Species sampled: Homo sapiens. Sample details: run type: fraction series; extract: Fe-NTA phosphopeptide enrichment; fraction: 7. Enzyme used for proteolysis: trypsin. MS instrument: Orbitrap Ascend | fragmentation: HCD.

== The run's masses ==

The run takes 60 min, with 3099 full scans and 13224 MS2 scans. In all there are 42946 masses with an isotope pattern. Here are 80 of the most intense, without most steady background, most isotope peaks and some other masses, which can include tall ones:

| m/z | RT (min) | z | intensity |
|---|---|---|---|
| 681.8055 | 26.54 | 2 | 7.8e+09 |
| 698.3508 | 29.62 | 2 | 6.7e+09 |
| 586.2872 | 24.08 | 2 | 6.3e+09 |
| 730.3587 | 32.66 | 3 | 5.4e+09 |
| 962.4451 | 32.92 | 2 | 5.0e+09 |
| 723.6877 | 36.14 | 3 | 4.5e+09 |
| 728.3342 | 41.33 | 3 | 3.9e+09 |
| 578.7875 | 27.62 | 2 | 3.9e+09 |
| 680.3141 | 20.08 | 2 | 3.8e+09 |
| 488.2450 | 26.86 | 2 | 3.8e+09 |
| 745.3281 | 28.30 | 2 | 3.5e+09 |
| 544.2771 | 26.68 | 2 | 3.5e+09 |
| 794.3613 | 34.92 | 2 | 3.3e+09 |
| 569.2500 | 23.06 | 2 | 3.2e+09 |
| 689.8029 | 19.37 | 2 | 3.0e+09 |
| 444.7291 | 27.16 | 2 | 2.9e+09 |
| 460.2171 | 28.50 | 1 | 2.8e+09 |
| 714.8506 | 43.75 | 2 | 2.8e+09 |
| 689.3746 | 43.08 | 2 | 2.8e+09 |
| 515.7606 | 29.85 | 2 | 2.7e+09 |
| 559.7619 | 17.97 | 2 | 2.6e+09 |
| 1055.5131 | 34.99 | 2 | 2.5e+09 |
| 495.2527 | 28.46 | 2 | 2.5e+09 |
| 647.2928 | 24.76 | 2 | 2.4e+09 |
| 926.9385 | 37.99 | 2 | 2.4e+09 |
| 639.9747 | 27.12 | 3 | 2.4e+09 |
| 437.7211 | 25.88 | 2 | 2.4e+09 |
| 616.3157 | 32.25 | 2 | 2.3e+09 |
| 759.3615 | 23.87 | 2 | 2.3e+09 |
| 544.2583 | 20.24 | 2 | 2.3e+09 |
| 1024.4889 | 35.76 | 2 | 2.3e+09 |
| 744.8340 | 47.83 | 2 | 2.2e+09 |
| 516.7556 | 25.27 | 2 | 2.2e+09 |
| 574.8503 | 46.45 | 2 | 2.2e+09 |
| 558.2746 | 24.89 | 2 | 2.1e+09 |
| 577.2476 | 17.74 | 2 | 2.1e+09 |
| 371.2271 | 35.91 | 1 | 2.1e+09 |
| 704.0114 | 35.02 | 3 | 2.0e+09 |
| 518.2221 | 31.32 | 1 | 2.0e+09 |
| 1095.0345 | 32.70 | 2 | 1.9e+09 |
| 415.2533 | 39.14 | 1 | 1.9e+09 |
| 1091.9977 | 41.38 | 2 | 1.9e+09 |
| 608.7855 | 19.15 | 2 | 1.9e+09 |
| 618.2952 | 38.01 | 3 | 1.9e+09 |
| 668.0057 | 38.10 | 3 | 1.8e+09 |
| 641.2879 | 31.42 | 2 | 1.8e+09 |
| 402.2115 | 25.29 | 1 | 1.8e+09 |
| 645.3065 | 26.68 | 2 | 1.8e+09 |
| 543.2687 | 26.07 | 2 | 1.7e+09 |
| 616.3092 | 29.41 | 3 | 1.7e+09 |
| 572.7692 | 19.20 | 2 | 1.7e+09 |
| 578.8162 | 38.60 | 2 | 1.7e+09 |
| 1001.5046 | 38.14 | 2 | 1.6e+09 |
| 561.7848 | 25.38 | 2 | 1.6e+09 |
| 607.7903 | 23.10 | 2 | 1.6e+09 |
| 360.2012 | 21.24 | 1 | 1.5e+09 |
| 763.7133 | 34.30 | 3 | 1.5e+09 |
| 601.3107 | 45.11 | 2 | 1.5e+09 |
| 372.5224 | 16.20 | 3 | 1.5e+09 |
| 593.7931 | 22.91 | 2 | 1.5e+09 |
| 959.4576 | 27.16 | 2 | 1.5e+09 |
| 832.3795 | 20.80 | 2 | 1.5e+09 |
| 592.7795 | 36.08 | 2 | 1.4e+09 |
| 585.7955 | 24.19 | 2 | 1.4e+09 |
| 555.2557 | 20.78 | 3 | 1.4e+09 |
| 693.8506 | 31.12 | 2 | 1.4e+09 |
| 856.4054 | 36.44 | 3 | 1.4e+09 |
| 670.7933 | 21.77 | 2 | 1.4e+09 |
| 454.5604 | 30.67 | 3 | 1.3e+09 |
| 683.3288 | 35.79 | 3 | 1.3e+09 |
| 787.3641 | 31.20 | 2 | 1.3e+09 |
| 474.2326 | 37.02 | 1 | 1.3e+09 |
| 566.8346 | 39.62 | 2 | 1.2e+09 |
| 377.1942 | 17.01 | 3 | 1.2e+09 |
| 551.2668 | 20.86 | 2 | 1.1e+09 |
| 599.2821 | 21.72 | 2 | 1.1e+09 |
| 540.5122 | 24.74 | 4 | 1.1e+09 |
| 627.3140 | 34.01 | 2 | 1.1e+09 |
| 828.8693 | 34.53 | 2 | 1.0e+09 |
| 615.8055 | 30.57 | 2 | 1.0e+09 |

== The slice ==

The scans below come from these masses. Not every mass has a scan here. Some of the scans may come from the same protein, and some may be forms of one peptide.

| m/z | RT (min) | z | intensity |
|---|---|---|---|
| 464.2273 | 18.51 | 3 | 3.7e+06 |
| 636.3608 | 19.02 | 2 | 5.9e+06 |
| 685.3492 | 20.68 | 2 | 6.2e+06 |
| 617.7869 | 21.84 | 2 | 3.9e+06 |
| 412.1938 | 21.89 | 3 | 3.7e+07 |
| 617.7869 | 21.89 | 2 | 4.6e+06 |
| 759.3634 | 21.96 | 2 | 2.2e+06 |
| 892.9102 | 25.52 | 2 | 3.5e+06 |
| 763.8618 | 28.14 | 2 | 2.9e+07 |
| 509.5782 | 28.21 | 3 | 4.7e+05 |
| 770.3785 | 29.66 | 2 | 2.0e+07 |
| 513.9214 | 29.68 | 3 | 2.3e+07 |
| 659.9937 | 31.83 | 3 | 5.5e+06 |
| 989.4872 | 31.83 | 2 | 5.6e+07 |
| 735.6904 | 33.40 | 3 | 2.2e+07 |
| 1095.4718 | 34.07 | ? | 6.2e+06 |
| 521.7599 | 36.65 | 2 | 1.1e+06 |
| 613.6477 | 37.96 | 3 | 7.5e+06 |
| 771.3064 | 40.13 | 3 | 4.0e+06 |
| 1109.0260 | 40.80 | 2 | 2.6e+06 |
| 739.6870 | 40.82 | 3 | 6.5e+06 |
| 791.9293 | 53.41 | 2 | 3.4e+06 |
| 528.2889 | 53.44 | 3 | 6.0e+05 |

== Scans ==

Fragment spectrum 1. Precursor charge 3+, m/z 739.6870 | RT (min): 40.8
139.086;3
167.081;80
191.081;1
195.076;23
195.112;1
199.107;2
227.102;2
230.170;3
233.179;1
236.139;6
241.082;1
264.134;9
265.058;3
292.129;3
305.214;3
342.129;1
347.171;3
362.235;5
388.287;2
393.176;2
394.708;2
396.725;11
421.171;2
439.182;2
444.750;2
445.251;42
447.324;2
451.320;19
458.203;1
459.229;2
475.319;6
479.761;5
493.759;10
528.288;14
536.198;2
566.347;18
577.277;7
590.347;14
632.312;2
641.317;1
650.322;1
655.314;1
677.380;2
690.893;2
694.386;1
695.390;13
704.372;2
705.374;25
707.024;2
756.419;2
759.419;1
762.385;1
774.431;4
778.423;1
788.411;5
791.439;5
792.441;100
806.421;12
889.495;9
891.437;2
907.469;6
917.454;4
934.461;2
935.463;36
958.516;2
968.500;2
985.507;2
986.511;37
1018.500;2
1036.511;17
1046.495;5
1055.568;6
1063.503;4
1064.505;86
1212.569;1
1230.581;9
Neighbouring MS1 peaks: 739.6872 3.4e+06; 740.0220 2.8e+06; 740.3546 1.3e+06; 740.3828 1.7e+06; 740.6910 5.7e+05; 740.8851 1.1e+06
Peak labels: 451.320: y1; 566.347: y2; 695.390: y3; 792.441: y4; 396.725: y4²⁺; 889.495: y5; 445.251: y5²⁺; 577.277: y7²⁺; 362.235: b1; 475.319: b2; 590.347: b3; 705.374: b4; 806.421: b5; 935.463: b6; 1064.505: b7; 677.380: y3-H2O; 774.431: y4-H2O; 958.516: y6-H3PO4; 479.761: y6-H3PO4²⁺; 1055.568: y7-H3PO4; 528.288: y7-H3PO4²⁺; 788.411: b5-H2O; 917.454: b6-H2O; 1046.495: b7-H2O; 1230.581: b9-H3PO4; 447.324: a2; 778.423: a5; 907.469: a6; 1036.511: a7; 707.024: p-H3PO4³⁺; 195.112: internal PP; 199.107: internal EP-CO; 227.102: internal EP; 265.058: internal PS[Phospho]; 342.129: internal PED; 439.182: internal PPED; 305.214: tag ion
Likeliest peptide: [TMTpro]-GLDDTEEPS[Phospho]PPEDK[TMTpro]
Confidence: 99%
From: Serine/threonine-protein kinase D3 (PRKD3, O94806)

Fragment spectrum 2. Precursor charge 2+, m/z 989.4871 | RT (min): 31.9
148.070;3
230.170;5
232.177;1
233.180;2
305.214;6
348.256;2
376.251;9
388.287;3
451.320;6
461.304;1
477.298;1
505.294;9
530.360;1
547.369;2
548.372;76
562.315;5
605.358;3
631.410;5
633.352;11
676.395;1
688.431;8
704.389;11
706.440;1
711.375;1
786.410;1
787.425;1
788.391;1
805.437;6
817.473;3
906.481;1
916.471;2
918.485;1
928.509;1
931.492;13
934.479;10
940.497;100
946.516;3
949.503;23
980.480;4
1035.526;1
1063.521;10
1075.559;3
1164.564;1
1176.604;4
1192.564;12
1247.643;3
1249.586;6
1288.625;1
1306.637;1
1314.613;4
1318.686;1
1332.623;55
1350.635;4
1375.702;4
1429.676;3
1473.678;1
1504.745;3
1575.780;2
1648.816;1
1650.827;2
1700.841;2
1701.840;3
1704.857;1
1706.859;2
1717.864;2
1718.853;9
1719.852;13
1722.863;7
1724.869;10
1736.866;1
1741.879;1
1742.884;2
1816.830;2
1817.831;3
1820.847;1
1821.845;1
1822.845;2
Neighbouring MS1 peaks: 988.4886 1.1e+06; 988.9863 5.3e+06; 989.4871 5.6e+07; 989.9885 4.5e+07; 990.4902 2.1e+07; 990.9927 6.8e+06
Peak labels: 451.320: y1; 548.372: y2; 786.410: y4; 1473.678: y11; 376.251: b1; 505.294: b2; 562.315: b3; 633.352: b4; 704.389: b5; 805.437: b6; 934.479: b7; 1063.521: b8; 1192.564: b9; 1249.586: b10; 530.360: y2-H2O; 631.410: y3-H3PO4; 711.375: y3-H2O; 688.431: y4-H3PO4; 817.473: y5-H3PO4; 946.516: y6-H3PO4; 1075.559: y7-H3PO4; 1176.604: y8-H3PO4; 1247.643: y9-H3PO4; 1318.686: y10-H3PO4; 1375.702: y11-H3PO4; 1504.745: y12-H3PO4; 787.425: b6-H2O; 916.471: b7-H2O; 1332.623: b11-H3PO4; 1429.676: b12-H3PO4; 348.256: a1; 477.298: a2; 605.358: a4; 676.395: a5; 906.481: a7; 1035.526: a8; 1164.564: a9; 940.497: p-H3PO4²⁺; 980.480: p-H2O²⁺; 305.214: tag ion
Likeliest peptide: [TMTpro]-AEGAATEEEGT[Phospho]PK[TMTpro]
Confidence: 99%
From: Brain acid soluble protein 1 (BASP1, P80723)

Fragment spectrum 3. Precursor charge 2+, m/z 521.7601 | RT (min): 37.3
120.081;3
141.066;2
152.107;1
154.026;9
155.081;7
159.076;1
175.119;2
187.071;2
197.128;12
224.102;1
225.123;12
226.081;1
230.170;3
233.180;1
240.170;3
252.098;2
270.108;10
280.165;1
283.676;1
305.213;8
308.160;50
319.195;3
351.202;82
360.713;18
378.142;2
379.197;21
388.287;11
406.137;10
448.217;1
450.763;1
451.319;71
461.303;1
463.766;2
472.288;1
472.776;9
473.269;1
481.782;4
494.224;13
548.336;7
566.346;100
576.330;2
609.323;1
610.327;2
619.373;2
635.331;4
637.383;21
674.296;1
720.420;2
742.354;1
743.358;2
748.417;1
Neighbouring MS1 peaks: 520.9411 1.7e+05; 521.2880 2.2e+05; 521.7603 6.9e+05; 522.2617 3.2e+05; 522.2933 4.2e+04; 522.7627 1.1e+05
Peak labels: none made
Likeliest peptide: none found

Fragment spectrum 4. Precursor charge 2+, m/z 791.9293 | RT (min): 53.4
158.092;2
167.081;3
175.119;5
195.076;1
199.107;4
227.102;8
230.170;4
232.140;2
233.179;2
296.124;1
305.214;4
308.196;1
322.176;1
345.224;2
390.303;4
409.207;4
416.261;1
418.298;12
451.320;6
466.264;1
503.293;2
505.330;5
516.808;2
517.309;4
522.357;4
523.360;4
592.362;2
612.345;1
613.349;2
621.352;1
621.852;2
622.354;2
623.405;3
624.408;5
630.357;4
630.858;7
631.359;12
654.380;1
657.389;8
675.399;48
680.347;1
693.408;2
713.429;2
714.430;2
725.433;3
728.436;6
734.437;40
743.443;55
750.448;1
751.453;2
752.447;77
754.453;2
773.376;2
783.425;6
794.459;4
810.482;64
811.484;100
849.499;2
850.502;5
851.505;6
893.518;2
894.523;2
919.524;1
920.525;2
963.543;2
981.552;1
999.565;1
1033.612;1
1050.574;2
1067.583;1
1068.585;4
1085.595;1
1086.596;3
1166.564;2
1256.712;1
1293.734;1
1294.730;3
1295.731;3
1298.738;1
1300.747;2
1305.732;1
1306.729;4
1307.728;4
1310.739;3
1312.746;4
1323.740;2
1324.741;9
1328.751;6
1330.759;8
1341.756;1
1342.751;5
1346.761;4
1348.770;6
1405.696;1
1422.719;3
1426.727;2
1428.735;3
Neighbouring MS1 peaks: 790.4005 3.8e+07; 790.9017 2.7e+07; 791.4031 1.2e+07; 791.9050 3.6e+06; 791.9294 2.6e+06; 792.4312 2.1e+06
Peak labels: 175.119: y1; 232.140: y2; 345.224: y3; 416.261: y4; 503.293: y5; 713.429: y7; 810.482: y8; 418.298: b1; 505.330: b2; 592.362: b3; 773.376: b4; 158.092: y1-NH3; 893.518: y9-H3PO4; 1067.583: y11-H3PO4; 675.399: b4-H3PO4; 390.303: a1; 308.196: internal PPL; 466.264: internal PPLSA; 305.214: tag ion
Likeliest peptide: [TMTpro]-LSST[Phospho]PPLSALGR
Confidence: 98%
From: Integrator complex subunit 1 (INTS1, Q8N201)

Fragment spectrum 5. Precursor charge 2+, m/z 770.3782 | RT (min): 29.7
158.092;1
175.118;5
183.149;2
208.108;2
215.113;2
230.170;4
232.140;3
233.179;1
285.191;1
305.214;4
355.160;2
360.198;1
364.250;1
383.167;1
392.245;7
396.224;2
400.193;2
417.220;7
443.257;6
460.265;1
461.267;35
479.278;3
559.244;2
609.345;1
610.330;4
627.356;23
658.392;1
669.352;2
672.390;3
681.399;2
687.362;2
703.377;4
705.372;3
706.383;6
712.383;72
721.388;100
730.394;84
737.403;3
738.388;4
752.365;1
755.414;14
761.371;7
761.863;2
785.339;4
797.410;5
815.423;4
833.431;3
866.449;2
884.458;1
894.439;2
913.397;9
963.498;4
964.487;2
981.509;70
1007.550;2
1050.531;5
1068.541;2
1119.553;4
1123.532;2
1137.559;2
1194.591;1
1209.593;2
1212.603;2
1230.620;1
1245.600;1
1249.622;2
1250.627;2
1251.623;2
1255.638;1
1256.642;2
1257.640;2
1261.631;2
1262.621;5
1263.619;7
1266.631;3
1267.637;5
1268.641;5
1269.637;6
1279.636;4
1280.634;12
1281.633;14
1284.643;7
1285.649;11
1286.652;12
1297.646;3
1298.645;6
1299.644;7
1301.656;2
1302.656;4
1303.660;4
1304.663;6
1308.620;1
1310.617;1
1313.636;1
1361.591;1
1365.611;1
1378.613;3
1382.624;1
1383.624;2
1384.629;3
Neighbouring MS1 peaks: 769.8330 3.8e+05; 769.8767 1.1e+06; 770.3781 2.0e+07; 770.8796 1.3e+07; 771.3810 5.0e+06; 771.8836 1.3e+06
Peak labels: 175.118: y1; 232.140: y2; 360.198: y3; 417.220: y4; 627.356: y6; 755.414: y7; 884.458: y8; 981.509: y9; 392.245: b1; 559.244: b2; 785.339: b4; 913.397: b5; 1123.532: b7; 1308.620: b9; 158.092: y1-NH3; 215.113: y2-NH3; 400.193: y4-NH3; 610.330: y6-NH3; 738.388: y7-NH3; 866.449: y8-H2O; 963.498: y9-H2O; 964.487: y9-NH3; 1050.531: y10-H3PO4; 461.267: b2-H3PO4; 687.362: b4-H3PO4; 815.423: b5-H3PO4; 364.250: a1; 721.388: p-H3PO4²⁺; 761.371: p-H2O²⁺; 761.863: p-NH3²⁺; 355.160: internal PEQ; 396.224: internal QPIG; 305.214: tag ion
Likeliest peptide: [TMTpro]-SS[Phospho]PEQPIGQGR
Confidence: 98%
From: Integrator complex subunit 1 (INTS1, Q8N201)

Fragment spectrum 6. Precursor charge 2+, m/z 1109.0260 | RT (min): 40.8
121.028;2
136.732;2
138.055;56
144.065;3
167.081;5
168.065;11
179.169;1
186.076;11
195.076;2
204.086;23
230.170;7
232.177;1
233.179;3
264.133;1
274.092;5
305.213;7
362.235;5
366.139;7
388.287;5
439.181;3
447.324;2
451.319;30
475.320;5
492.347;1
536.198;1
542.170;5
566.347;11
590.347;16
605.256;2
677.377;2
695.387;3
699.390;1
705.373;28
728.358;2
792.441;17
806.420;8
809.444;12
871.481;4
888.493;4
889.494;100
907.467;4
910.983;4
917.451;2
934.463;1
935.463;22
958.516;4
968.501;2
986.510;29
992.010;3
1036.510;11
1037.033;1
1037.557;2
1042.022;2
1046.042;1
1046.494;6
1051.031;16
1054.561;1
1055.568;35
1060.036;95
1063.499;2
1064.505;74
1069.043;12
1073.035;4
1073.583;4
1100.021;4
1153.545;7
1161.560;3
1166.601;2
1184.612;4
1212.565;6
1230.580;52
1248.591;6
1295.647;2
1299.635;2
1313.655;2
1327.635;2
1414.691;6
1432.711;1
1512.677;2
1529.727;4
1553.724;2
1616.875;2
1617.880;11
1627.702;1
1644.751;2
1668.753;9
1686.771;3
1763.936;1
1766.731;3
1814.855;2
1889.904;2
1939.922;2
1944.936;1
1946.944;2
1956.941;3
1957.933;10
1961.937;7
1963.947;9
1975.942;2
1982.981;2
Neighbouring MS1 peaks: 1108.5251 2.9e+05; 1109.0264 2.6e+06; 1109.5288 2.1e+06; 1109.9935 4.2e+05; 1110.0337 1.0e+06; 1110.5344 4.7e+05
Same neutral mass as scan 1, at another charge and at about the same time. Recurring here: that scan's b5, b6, b7, y1, y2, y3, y4 and y5.
Peak labels: 451.319: y1; 566.347: y2; 695.387: y3; 792.441: y4; 889.494: y5; 1153.545: y7; 1512.677: y10; 1627.702: y11; 362.235: b1; 475.320: b2; 590.347: b3; 705.373: b4; 806.420: b5; 935.463: b6; 1064.505: b7; 1161.560: b8; 1766.731: b13; 677.377: y3-H2O; 871.481: y5-H2O; 958.516: y6-H3PO4; 1055.568: y7-H3PO4; 1184.612: y8-H3PO4; 1313.655: y9-H3PO4; 1414.691: y10-H3PO4; 1529.727: y11-H3PO4; 1644.751: y12-H3PO4; 917.451: b6-H2O; 1046.494: b7-H2O; 1230.580: b9-H3PO4; 1327.635: b10-H3PO4; 1553.724: b12-H3PO4; 1668.753: b13-H3PO4; 447.324: a2; 907.467: a6; 1036.510: a7; 1060.036: p-H3PO4²⁺; 1100.021: p-H2O²⁺; 439.181: internal PPED; 305.213: tag ion
Likeliest peptide: [TMTpro]-GLDDTEEPS[Phospho]PPEDK[TMTpro]
Confidence: 99%
From: Serine/threonine-protein kinase D3 (PRKD3, O94806)

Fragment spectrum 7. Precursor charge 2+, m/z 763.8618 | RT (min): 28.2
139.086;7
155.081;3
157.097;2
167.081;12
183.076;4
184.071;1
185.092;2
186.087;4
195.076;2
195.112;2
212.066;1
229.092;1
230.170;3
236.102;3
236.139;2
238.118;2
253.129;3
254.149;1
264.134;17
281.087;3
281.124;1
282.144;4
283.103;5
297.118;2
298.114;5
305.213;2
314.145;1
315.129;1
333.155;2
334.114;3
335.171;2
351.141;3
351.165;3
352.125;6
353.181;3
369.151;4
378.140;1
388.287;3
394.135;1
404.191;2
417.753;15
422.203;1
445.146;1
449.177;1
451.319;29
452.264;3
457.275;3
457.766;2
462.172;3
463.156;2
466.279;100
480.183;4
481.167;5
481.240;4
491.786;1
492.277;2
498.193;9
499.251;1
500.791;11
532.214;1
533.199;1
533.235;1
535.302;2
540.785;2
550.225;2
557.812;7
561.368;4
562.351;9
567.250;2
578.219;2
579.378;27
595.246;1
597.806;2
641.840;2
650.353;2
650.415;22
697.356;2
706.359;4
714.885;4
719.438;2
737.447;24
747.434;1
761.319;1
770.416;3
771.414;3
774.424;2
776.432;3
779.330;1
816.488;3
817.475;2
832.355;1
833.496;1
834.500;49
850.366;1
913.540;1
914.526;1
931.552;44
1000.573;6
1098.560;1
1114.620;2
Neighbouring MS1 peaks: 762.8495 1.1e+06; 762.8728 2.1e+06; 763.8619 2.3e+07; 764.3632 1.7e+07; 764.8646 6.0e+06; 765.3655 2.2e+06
Peak labels: 451.319: y1; 579.378: y2; 650.415: y3; 737.447: y4; 834.500: y5; 417.753: y5²⁺; 931.552: y6; 466.279: y6²⁺; 1098.560: y7; 315.129: b3; 561.368: y2-H2O; 562.351: y2-NH3; 719.438: y4-H2O; 816.488: y5-H2O; 817.475: y5-NH3; 913.540: y6-H2O; 914.526: y6-NH3; 457.275: y6-H2O²⁺; 457.766: y6-NH3²⁺; 1000.573: y7-H3PO4; 500.791: y7-H3PO4²⁺; 1114.620: y8-H3PO4; 557.812: y8-H3PO4²⁺; 650.353: y10-H3PO4²⁺; 183.076: b2-H2O; 297.118: b3-H2O; 498.193: b5-H3PO4; 595.246: b6-H3PO4; 779.330: b8-H3PO4; 850.366: b9-H3PO4; 157.097: internal PS-CO; 167.081: internal PS-H2O; 185.092: internal PS; 186.087: internal AN; 195.112: internal PP; 229.092: internal NN; 264.134: internal PPS-H2O; 282.144: internal PPS; 353.181: internal PPSA; 481.240: internal PPSAQ; 305.213: tag ion
Likeliest peptide: [Acetyl]-SANNS[Phospho]PPSAQK[TMTpro]
Confidence: 99%
From: Serine/threonine-protein kinase D3 (PRKD3, O94806)

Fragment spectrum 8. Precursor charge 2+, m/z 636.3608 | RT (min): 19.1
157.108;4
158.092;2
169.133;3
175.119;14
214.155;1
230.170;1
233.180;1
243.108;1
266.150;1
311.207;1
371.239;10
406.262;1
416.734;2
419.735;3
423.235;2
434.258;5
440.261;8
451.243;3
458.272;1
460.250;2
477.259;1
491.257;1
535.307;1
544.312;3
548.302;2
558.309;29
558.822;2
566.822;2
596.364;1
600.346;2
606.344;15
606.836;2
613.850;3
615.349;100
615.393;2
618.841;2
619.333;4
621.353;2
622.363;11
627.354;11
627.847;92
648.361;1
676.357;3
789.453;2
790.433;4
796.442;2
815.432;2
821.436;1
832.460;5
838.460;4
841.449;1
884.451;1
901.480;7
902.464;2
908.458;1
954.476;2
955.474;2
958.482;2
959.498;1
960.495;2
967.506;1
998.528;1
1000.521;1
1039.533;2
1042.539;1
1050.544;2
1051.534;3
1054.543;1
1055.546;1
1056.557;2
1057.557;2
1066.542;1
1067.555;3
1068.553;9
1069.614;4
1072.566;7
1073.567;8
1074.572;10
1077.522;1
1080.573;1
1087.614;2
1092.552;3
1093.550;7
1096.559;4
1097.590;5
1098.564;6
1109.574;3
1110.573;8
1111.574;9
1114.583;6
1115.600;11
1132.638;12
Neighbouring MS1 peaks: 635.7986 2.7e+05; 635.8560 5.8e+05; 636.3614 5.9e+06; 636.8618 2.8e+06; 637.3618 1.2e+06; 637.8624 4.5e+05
Peak labels: none made
Likeliest peptide: not identified

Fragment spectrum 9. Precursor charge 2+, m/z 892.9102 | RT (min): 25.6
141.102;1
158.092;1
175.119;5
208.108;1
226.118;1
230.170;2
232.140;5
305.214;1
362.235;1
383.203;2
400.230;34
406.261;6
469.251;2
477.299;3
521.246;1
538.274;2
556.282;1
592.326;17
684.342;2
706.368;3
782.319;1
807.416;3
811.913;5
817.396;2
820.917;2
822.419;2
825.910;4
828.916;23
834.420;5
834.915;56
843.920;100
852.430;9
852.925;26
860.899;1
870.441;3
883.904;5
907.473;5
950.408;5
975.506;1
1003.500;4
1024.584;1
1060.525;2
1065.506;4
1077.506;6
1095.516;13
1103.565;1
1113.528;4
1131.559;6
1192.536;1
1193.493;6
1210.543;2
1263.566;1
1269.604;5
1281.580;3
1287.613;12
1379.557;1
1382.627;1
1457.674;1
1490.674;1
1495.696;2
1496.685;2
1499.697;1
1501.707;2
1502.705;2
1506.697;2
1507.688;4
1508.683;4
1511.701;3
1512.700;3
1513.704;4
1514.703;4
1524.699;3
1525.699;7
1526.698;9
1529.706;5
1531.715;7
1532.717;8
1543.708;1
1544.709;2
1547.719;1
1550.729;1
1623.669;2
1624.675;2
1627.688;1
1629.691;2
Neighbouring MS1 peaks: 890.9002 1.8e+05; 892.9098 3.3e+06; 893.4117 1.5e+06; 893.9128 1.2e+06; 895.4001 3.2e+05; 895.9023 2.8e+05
Peak labels: 175.119: y1; 232.140: y2; 400.230: y4; 782.319: y8; 950.408: y10; 1193.493: y13; 1379.557: y15; 406.261: b1; 477.299: b2; 592.326: b3; 706.368: b5; 1003.500: b8; 1060.525: b9; 1131.559: b10; 158.092: y1-NH3; 383.203: y4-NH3; 469.251: y5-H3PO4; 556.282: y6-H3PO4; 684.342: y8-H3PO4; 852.430: y10-H3PO4; 1095.516: y13-H3PO4; 1210.543: y14-H3PO4; 1281.580: y15-H3PO4; 817.396: b6-H2O; 1287.613: b12-H3PO4; 975.506: a8; 1103.565: a10; 843.920: p-H3PO4²⁺; 883.904: p-H2O²⁺; 226.118: internal PAG; 305.214: tag ion
Likeliest peptide: [TMTpro]-TADGGEPAGASS[Phospho]PAGR
Confidence: 95%
From: Isoform 5 of Regulator of G-protein signaling 20 (RGS20, O76081-6)

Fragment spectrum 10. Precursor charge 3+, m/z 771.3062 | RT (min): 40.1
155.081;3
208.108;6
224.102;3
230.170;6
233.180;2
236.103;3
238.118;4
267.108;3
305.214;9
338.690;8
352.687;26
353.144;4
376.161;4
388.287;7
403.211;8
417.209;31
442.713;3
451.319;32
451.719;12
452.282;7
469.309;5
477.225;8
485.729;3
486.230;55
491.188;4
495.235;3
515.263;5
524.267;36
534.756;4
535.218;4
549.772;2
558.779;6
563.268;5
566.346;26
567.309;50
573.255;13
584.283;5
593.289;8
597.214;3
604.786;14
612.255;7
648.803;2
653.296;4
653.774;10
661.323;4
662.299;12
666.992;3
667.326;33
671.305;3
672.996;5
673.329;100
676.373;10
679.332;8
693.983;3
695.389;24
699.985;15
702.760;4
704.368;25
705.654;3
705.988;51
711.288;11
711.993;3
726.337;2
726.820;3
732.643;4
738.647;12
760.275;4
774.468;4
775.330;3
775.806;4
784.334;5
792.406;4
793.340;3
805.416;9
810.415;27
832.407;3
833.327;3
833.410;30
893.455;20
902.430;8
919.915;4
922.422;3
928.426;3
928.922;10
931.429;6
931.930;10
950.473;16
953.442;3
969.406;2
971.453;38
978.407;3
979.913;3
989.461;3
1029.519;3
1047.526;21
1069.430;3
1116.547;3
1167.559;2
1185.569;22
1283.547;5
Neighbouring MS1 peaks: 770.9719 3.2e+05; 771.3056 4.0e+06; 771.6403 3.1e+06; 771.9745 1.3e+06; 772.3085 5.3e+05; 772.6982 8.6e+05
Peak labels: 451.319: y1; 566.346: y2; 695.389: y3; 810.415: y4; 573.255: y7²⁺; 452.282: b1; 567.309: b2; 704.368: b3; 352.687: b3²⁺; 833.410: b4; 417.209: b4²⁺; 792.406: y4-H2O; 893.455: y5-H3PO4; 950.473: y6-H3PO4; 1047.526: y7-H3PO4; 524.267: y7-H3PO4²⁺; 902.430: b5-H3PO4; 451.719: b5-H3PO4²⁺; 1069.430: b6-H3PO4; 535.218: b6-H3PO4²⁺; 612.255: b8-H3PO4²⁺; 702.760: b9-H3PO4²⁺; 760.275: b10-H3PO4²⁺; 676.373: a3; 805.416: a4; 738.647: p-H3PO4³⁺; 155.081: internal PG; 267.108: internal HE; 305.214: tag ion
Likeliest peptide: [TMTpro]-FDHES[Phospho]S[Phospho]PGT[Phospho]DEDK[TMTpro]
Confidence: 99%
From: Peptidyl-prolyl cis-trans isomerase G (PPIG, Q13427)

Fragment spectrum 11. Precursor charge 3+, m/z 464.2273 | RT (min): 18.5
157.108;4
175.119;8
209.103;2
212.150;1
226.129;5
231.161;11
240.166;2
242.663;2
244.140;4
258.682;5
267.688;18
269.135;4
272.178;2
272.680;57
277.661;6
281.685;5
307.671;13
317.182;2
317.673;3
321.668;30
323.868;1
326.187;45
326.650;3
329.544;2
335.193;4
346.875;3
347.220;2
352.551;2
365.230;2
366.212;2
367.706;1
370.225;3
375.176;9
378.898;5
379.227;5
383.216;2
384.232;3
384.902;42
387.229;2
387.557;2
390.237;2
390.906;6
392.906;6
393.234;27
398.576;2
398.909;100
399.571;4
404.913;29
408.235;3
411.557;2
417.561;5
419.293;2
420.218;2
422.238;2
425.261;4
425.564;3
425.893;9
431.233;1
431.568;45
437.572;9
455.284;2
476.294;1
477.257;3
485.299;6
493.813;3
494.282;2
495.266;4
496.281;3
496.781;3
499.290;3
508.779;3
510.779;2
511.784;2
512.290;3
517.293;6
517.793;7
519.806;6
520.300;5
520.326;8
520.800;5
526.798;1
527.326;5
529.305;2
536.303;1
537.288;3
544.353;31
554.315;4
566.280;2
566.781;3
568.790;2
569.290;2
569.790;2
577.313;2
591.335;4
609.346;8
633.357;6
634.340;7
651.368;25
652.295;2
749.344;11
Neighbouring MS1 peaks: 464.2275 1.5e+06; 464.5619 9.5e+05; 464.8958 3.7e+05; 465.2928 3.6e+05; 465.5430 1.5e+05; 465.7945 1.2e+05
Peak labels: 175.119: y1; 652.295: y5; 326.650: y5²⁺; 749.344: y6; 375.176: y6²⁺; 231.161: b1²⁺; 321.668: b2²⁺; 157.108: y1-H2O; 244.140: y2-H3PO4; 554.315: y5-H3PO4; 277.661: y5-H3PO4²⁺; 651.368: y6-H3PO4; 326.187: y6-H3PO4²⁺; 544.353: b2-H3PO4; 272.680: b2-H3PO4²⁺; 476.294: b6-H3PO4²⁺; 431.568: p-H3PO4³⁺; 408.235: internal PPGR
Likeliest peptide: [TMTpro]-RT[Phospho]PPGRS[Phospho]R
Confidence: 99%
From: Peptidyl-prolyl cis-trans isomerase G (PPIG, Q13427)

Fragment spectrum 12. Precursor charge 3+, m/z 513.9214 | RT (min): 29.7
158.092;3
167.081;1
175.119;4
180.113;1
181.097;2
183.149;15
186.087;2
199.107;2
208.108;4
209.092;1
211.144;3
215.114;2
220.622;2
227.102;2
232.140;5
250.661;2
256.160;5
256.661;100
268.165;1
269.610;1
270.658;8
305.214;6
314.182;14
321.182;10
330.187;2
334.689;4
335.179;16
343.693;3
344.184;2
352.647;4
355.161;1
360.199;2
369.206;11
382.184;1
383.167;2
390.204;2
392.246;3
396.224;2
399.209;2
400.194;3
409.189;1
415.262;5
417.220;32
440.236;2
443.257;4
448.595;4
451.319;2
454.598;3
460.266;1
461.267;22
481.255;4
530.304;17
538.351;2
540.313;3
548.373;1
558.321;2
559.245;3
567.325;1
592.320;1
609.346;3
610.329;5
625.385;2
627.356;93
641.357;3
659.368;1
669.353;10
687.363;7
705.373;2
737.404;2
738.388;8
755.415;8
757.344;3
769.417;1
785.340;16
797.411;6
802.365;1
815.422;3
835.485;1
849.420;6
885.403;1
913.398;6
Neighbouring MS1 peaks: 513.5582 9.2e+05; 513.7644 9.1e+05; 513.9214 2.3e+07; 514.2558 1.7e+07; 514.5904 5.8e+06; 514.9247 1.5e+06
The same neutral mass as scan 5, at another charge and at about the same time. Shared peaks include scan 5's b4, b5, y1, y2, y3, y4, y6 and y7.
Peak labels: 175.119: y1; 232.140: y2; 360.199: y3; 417.220: y4; 530.304: y5; 627.356: y6; 314.182: y6²⁺; 755.415: y7; 392.246: b1; 559.245: b2; 785.340: b4; 913.398: b5; 158.092: y1-NH3; 215.114: y2-NH3; 399.209: y4-H2O; 400.194: y4-NH3; 610.329: y6-NH3; 738.388: y7-NH3; 461.267: b2-H3PO4; 558.321: b3-H3PO4; 687.363: b4-H3PO4; 815.422: b5-H3PO4; 757.344: a4; 885.403: a5; 183.149: internal PI-CO; 186.087: internal GQ; 199.107: internal PE-CO; 209.092: internal PE-H2O; 211.144: internal PI; 227.102: internal PE; 268.165: internal PIG; 355.161: internal PEQ; 396.224: internal QPIG; 305.214: tag ion
Likeliest peptide: [TMTpro]-SS[Phospho]PEQPIGQGR
Confidence: 98%
From: Integrator complex subunit 1 (INTS1, Q8N201)

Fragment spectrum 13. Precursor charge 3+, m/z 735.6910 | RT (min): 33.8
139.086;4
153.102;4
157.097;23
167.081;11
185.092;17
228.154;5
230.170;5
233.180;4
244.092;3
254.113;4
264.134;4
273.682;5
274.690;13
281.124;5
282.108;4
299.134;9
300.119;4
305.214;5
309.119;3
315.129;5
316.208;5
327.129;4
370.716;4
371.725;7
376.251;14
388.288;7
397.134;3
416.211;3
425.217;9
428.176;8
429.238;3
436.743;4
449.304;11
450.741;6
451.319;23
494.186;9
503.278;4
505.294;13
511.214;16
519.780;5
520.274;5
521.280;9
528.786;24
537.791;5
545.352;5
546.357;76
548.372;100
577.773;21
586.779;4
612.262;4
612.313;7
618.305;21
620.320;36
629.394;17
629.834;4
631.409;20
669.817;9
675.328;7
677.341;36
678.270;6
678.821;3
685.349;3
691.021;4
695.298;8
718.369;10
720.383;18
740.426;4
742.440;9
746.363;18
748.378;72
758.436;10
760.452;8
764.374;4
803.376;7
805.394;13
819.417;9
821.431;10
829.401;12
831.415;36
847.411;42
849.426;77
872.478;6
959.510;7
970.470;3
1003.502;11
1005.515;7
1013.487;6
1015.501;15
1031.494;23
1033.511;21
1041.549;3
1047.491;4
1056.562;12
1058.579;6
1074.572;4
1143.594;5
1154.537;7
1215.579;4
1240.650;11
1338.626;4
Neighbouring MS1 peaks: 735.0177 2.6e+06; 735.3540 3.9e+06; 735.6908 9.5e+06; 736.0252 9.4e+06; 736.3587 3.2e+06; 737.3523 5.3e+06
Peak labels: none made
Likeliest peptide: none found

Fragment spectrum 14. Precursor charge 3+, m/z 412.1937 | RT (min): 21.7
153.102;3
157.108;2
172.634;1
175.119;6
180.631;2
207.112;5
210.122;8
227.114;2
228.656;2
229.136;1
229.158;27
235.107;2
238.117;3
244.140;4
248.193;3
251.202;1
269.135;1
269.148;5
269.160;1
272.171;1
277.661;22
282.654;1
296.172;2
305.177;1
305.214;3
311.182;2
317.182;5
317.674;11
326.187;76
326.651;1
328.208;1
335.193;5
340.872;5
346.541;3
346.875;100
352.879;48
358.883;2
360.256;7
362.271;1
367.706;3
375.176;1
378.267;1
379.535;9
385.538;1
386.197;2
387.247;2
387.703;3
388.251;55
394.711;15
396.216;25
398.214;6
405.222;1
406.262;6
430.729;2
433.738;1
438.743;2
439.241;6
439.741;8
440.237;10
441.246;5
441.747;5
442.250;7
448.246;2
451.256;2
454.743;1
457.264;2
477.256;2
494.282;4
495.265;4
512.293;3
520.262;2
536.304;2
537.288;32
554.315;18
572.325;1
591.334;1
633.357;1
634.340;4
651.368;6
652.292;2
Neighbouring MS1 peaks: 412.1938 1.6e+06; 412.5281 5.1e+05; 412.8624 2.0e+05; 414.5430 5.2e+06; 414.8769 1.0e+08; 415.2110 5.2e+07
Compared with scan 11, this peptide measures about 156.10 Da lighter. The peaks in common include scan 11's y1, y5, y5²⁺ and y6²⁺.
Peak labels: 175.119: y1; 652.292: y5; 326.651: y5²⁺; 375.176: y6²⁺; 157.108: y1-H2O; 244.140: y2-H3PO4; 457.264: y4-H3PO4; 229.136: y4-H3PO4²⁺; 554.315: y5-H3PO4; 277.661: y5-H3PO4²⁺; 651.368: y6-H3PO4; 326.187: y6-H3PO4²⁺; 379.535: p-H3PO4³⁺; 311.182: internal PGR; 305.214: tag ion
Likeliest peptide: [TMTpro]-T[Phospho]PPGRS[Phospho]R
Confidence: 99%
From: Peptidyl-prolyl cis-trans isomerase G (PPIG, Q13427)

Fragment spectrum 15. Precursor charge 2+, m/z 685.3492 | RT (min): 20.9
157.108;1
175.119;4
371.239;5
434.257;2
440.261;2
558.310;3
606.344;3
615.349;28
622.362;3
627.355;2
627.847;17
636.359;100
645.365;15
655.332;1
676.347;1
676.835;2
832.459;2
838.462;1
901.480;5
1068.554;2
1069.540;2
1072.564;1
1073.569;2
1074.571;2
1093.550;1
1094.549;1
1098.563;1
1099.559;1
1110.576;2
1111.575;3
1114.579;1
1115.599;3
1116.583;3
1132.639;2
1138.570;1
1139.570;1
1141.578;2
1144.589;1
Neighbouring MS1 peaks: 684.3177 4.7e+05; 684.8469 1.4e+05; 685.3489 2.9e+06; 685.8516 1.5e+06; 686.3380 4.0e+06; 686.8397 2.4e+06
Peak labels: 175.119: y1; 371.239: y3; 434.257: b1; 832.459: b4; 157.108: y1-H2O; 440.261: y4-H3PO4; 838.462: y7-H3PO4; 901.480: b5-H3PO4; 636.359: p-H3PO4²⁺; 676.835: p-NH3²⁺
Likeliest peptide: [TMTpro]-ENQRS[Phospho]PVR
Confidence: 99%
From: Peptidyl-prolyl cis-trans isomerase G (PPIG, Q13427)

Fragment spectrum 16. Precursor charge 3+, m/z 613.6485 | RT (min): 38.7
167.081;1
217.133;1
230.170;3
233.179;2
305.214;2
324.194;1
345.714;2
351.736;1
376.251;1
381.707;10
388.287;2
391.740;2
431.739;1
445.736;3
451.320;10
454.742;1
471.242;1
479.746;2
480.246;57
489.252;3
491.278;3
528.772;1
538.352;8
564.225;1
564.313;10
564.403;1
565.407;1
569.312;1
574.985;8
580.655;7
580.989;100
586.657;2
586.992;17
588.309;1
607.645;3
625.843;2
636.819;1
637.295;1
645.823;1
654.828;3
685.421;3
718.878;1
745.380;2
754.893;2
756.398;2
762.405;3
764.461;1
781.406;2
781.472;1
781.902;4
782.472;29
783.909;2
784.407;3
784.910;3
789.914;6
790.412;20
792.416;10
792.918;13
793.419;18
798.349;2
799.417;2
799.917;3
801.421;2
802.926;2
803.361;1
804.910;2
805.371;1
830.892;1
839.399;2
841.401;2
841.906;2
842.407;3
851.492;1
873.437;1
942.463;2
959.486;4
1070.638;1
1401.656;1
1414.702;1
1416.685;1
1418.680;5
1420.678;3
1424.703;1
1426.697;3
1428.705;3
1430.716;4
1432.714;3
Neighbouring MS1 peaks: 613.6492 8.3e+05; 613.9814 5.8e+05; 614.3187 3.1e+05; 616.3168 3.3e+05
Peak labels: 451.320: y1; 538.352: y2; 685.421: y3; 782.472: y4; 391.740: y4²⁺; 376.251: b1; 491.278: b2; 324.194: b3²⁺; 762.405: b4; 381.707: b4²⁺; 445.736: b5²⁺; 764.461: y4-H2O; 851.492: y5-H3PO4; 625.843: y8-H3PO4²⁺; 745.380: b4-NH3; 873.437: b5-NH3; 959.486: b6-H3PO4; 480.246: b6-H3PO4²⁺; 528.772: b7-H3PO4²⁺; 645.823: b9-H3PO4²⁺; 580.989: p-H3PO4³⁺; 607.645: p-H2O³⁺; 305.214: tag ion
Likeliest peptide: [TMTpro]-ADRDQS[Phospho]PFSK[TMTpro]
Confidence: 99%
From: Peptidyl-prolyl cis-trans isomerase G (PPIG, Q13427)

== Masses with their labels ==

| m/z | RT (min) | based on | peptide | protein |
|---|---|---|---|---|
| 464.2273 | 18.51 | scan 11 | [TMTpro]-RT[Phospho]PPGRS[Phospho]R | PPIG |
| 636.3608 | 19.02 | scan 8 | unlabelled | - |
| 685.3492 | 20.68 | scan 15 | [TMTpro]-ENQRS[Phospho]PVR | PPIG |
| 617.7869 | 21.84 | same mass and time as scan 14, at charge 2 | [TMTpro]-T[Phospho]PPGRS[Phospho]R | PPIG |
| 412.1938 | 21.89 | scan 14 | [TMTpro]-T[Phospho]PPGRS[Phospho]R | PPIG |
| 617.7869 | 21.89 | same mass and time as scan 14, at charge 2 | [TMTpro]-T[Phospho]PPGRS[Phospho]R | PPIG |
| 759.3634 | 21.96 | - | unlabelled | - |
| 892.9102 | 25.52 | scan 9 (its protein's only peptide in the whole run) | [TMTpro]-TADGGEPAGASS[Phospho]PAGR | RGS20 (rests on one peptide) |
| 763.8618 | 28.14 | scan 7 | [Acetyl]-SANNS[Phospho]PPSAQK[TMTpro] | PRKD3 |
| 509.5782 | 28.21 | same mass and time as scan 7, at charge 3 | [Acetyl]-SANNS[Phospho]PPSAQK[TMTpro] | PRKD3 |
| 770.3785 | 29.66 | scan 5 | [TMTpro]-SS[Phospho]PEQPIGQGR | INTS1 |
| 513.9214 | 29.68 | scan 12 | [TMTpro]-SS[Phospho]PEQPIGQGR | INTS1 |
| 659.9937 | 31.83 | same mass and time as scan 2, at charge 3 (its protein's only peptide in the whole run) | [TMTpro]-AEGAATEEEGT[Phospho]PK[TMTpro] | BASP1 (rests on one peptide) |
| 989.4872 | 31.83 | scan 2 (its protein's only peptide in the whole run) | [TMTpro]-AEGAATEEEGT[Phospho]PK[TMTpro] | BASP1 (rests on one peptide) |
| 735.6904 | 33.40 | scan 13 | unlabelled | - |
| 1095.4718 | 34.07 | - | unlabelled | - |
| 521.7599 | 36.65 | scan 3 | unlabelled | - |
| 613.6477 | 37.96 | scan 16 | [TMTpro]-ADRDQS[Phospho]PFSK[TMTpro] | PPIG |
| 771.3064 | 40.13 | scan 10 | [TMTpro]-FDHES[Phospho]S[Phospho]PGT[Phospho]DEDK[TMTpro] | PPIG |
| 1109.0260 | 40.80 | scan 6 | [TMTpro]-GLDDTEEPS[Phospho]PPEDK[TMTpro] | PRKD3 |
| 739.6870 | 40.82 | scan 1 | [TMTpro]-GLDDTEEPS[Phospho]PPEDK[TMTpro] | PRKD3 |
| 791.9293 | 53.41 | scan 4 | [TMTpro]-LSST[Phospho]PPLSALGR | INTS1 |
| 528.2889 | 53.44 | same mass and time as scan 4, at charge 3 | [TMTpro]-LSST[Phospho]PPLSALGR | INTS1 |

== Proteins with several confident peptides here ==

- Scans 1, 6 and 7: 2 peptides of Serine/threonine-protein kinase D3 (PRKD3, O94806). These scans cover residues 2-12 and 356-369 of its 890 residues.
- Scans 4, 5 and 12: 2 peptides of Integrator complex subunit 1 (INTS1, Q8N201). These scans cover residues 80-91 and 1326-1336 of its 2190 residues.
- Scans 10, 11, 14, 15 and 16: 5 peptides of Peptidyl-prolyl cis-trans isomerase G (PPIG, Q13427). These scans cover residues 393-400, 610-617, 682-691 and 740-752 of its 754 residues.